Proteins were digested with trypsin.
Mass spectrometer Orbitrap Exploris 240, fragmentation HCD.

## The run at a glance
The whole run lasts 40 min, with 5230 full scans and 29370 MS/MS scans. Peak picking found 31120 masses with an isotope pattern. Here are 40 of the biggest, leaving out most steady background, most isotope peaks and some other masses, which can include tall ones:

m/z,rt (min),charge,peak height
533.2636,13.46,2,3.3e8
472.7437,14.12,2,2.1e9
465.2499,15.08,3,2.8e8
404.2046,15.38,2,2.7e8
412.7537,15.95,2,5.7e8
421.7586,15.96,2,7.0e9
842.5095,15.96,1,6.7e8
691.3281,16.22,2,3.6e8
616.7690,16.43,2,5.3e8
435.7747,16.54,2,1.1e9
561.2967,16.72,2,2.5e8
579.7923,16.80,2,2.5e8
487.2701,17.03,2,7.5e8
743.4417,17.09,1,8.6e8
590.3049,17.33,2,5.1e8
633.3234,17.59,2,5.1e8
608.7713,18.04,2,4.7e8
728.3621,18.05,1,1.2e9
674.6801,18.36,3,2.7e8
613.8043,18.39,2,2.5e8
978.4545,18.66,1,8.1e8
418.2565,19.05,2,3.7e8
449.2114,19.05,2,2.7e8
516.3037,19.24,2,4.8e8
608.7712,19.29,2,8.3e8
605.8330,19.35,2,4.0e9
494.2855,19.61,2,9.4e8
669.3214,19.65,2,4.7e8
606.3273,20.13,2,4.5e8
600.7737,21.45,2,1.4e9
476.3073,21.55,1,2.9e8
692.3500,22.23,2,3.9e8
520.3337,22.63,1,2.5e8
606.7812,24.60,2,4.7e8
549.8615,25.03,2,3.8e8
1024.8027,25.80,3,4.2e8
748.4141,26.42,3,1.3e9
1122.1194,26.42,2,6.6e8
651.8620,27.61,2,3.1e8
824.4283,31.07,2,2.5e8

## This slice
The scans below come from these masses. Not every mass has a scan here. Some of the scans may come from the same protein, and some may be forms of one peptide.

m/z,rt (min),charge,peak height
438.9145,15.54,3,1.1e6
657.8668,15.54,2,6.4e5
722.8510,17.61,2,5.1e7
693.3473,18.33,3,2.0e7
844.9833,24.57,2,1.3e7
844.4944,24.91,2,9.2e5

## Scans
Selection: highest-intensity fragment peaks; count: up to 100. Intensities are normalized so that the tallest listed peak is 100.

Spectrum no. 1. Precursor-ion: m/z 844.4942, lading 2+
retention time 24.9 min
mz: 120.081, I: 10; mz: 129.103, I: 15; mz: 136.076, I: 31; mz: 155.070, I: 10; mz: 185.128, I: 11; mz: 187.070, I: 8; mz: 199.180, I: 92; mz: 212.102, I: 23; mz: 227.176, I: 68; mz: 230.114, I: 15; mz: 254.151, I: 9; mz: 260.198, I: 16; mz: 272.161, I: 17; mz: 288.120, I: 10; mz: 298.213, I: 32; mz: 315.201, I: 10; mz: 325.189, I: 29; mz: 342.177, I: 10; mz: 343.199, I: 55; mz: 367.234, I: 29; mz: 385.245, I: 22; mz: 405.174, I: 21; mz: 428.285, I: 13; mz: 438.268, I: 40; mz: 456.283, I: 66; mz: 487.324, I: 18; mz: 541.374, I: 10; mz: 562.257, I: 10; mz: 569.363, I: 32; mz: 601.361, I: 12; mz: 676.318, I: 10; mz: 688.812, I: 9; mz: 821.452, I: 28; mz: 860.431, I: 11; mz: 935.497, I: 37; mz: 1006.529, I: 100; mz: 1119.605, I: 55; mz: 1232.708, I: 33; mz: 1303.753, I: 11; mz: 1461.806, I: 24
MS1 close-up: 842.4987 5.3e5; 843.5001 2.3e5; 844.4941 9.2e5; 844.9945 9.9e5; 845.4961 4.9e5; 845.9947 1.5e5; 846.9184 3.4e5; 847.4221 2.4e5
Matches:
1. AILSALQSN[Deamidated]PIYRLK, 35%
2. AILSALQ[Deamidated]SNPIYRLK, 25%
3. AILSALQSNPIYR[Deamidated]LK, 20%
The peaks do not settle the modification site.
Assignments, taking the likeliest candidate:
y1-H2O	129.103
imm. Y	136.076
b2	185.128
LSA-H2O internal	254.151
y2	260.198
LSA internal	272.161
b3	298.213
b4-H2O	367.234
b4	385.245
a5	428.285
b5-H2O	438.268
b5	456.283
a6	541.374
b6	569.363
y9	1119.605
y10	1232.708
y11	1303.753

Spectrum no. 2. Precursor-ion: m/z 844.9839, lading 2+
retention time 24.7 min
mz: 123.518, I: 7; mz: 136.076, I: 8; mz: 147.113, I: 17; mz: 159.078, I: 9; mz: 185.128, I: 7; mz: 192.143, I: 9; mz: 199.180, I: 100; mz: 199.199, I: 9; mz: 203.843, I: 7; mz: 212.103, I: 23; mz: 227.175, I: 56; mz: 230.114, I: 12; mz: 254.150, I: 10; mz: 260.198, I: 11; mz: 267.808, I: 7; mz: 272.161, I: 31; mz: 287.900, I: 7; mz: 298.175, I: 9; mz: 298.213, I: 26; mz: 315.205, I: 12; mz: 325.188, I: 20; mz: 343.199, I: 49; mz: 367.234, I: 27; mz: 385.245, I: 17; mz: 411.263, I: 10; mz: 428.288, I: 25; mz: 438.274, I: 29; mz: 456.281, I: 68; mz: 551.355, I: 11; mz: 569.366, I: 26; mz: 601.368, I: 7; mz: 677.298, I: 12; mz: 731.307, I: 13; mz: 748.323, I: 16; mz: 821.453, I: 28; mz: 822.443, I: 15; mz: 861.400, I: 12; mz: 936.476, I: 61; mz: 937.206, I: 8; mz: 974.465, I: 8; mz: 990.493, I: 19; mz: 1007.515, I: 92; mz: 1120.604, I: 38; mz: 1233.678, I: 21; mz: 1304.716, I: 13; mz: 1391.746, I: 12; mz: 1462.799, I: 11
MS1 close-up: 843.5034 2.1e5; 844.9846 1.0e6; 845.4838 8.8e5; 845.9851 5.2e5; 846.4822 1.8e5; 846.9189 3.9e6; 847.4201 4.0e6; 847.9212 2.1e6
Matches:
1. AILSALQ[Deamidated]SN[Deamidated]PIYRLK, 50%
2. AILSALQSN[Deamidated]PIYR[Deamidated]LK, 25%
3. AILSALQ[Deamidated]SNPIYR[Deamidated]LK, 20%
The peaks do not settle the modification site.
Assignments, taking the likeliest candidate:
imm. Y	136.076
y1	147.113
b2	185.128
LSA-H2O internal	254.150
y2	260.198
LSA internal	272.161
b3	298.213
b4-H2O	367.234
b4	385.245
a5	428.288
b5-H2O	438.274
b5	456.281
b6-H2O	551.355
b6	569.366
y9	1120.604
y10	1233.678
y11	1304.716
y12	1391.746

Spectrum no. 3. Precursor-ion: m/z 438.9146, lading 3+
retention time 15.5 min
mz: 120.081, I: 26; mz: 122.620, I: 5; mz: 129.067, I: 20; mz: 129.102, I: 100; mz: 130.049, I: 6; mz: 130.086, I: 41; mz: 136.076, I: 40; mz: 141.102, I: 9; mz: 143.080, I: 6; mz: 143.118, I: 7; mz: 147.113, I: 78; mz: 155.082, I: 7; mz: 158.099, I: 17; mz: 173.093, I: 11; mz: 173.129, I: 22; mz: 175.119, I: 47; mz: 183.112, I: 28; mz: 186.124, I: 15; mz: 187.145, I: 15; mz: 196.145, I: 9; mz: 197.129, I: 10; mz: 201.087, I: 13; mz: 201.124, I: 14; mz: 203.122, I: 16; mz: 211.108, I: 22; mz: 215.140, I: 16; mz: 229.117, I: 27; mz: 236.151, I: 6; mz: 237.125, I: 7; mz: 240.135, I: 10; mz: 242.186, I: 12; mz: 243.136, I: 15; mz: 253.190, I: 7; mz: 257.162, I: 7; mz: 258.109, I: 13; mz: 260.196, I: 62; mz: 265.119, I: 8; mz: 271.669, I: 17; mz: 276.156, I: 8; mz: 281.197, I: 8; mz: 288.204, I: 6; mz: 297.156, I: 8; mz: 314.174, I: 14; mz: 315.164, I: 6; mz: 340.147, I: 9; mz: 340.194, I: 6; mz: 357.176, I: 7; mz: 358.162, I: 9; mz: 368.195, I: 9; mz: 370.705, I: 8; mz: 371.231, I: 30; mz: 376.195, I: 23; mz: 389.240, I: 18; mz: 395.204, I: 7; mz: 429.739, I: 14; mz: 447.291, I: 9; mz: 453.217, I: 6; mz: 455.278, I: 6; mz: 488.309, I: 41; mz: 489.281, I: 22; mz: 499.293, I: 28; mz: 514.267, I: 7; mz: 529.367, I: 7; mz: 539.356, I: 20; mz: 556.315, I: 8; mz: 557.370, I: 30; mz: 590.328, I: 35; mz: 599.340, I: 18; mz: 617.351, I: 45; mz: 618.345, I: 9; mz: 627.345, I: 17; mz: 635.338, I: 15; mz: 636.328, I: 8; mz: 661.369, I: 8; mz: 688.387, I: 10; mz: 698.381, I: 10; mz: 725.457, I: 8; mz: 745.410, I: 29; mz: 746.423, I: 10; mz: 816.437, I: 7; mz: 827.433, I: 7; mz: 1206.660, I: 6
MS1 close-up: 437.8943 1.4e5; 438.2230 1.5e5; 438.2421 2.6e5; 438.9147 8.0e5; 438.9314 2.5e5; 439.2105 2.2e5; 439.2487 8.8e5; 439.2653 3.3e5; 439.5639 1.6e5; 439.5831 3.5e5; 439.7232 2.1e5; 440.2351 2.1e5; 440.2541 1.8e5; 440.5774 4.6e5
Matches:
1. KQQLEAEVELK, 99%
Assignments:
y1-H2O	129.102
y1-NH3	130.086
y1	147.113
b2-NH3	240.135
y2-H2O	242.186
b2	257.162
y2	260.196
b5 2+	314.174
EVE internal	358.162
b3-NH3	368.195
y3-H2O	371.231
y3	389.240
y4	488.309
y5-H2O	599.340
y5	617.351
b5	627.345
y6	688.387
b6	698.381
b7	827.433

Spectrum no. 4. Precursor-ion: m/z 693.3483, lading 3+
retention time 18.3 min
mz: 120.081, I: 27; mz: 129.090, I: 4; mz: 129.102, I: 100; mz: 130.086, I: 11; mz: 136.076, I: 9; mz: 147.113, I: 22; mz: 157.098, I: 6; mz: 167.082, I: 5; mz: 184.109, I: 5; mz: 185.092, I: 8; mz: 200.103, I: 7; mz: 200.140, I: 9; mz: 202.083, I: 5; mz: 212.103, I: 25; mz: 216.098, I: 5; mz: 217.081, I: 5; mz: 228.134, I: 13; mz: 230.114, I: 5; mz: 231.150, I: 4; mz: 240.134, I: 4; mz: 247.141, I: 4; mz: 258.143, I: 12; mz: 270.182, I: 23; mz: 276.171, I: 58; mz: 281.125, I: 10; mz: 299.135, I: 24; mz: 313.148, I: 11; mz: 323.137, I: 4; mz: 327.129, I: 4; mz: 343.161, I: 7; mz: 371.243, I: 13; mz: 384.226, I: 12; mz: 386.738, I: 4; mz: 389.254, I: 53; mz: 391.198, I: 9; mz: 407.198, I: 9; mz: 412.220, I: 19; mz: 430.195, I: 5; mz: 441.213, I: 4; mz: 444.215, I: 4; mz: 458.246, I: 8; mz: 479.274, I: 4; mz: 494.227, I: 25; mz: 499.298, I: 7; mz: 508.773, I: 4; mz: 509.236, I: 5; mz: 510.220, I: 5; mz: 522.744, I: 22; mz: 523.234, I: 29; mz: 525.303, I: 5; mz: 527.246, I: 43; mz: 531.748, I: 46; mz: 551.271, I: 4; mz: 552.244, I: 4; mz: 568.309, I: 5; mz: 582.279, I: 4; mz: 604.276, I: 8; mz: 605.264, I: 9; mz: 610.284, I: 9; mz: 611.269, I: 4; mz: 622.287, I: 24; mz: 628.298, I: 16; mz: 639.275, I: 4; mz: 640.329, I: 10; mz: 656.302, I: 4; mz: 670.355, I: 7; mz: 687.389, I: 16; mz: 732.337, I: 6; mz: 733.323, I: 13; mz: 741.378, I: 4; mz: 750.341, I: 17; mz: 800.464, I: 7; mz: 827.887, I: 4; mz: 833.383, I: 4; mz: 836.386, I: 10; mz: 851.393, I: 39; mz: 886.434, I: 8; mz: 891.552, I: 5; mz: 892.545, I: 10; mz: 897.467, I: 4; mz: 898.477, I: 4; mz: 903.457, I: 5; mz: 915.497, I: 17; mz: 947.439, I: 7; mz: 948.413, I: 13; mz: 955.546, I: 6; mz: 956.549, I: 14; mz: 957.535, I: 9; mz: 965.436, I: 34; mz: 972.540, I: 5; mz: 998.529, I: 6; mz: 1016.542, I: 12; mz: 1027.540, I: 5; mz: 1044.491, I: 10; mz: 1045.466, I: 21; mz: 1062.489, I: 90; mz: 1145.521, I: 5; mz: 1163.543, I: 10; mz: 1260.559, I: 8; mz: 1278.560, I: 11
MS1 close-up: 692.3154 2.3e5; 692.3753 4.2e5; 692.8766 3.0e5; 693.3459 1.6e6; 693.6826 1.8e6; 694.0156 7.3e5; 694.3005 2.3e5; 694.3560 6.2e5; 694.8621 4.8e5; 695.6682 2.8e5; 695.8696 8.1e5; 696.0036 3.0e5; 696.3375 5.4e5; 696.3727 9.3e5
Matches:
1. HAYGDQYRATDFVVPGPGK, 65%
Assignments:
imm. F	120.081
y1-H2O	129.102
y1-NH3	130.086
imm. Y	136.076
y1	147.113
GPG internal	212.103
y5 2+	228.134
y9 2+	458.246
y10 2+	508.773
b9-H2O 2+	522.744
b9-NH3 2+	523.234
b9 2+	531.748
y8	800.464
y9-H2O	897.467
y9-NH3	898.477
y9	915.497
y10-H2O	998.529
y10	1016.542
b9-NH3	1045.466
b9	1062.489
b10-H2O	1145.521
b10	1163.543
b11-H2O	1260.559
b11	1278.560

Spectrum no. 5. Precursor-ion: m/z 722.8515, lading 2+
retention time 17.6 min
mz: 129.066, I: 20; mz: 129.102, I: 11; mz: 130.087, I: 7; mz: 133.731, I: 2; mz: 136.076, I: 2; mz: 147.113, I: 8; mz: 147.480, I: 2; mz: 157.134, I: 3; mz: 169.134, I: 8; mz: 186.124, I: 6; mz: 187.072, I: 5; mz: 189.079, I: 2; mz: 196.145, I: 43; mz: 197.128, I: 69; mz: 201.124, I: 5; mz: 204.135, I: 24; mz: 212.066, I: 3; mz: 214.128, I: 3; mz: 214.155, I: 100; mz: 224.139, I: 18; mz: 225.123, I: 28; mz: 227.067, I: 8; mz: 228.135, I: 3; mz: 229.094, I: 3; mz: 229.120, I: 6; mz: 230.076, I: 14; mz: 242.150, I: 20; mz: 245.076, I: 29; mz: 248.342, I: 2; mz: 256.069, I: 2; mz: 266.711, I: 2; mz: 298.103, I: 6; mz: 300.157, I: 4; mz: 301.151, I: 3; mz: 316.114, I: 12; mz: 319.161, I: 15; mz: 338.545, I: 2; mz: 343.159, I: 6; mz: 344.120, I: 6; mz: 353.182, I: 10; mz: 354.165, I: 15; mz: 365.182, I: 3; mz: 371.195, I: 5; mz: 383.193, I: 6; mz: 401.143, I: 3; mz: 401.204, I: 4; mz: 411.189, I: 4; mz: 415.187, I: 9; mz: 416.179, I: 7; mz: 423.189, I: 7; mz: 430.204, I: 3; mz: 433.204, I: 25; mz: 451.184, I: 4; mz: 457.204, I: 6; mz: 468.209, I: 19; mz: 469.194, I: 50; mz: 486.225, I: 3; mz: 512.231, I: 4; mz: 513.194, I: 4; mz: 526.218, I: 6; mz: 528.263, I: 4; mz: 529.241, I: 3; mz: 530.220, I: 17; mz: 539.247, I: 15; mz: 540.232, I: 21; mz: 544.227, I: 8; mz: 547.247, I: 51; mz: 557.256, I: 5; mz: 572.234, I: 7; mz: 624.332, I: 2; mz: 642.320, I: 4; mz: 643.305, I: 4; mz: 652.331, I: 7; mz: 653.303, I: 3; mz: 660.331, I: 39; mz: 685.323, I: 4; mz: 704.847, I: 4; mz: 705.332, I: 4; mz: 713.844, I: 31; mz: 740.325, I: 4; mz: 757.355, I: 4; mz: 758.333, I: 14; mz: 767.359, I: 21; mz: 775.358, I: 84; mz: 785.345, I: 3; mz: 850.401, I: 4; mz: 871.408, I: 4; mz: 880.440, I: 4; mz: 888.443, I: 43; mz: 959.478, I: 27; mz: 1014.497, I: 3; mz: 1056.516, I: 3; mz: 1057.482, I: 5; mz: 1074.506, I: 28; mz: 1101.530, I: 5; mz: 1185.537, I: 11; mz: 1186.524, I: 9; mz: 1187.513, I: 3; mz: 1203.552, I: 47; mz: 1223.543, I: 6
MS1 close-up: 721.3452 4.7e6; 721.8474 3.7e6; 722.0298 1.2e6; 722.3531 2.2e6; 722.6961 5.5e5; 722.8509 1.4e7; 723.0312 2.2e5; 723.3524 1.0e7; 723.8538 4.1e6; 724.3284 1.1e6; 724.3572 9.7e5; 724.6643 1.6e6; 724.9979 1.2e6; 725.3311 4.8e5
Matches: unidentified

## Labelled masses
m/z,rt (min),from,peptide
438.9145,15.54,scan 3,KQQLEAEVELK
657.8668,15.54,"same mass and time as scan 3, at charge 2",KQQLEAEVELK
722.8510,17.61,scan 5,unknown
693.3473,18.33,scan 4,HAYGDQYRATDFVVPGPGK (uncertain)
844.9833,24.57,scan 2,AILSALQ[Deamidated]SN[Deamidated]PIYRLK (site uncertain)
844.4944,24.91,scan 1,AILSALQSN[Deamidated]PIYRLK (only a guess)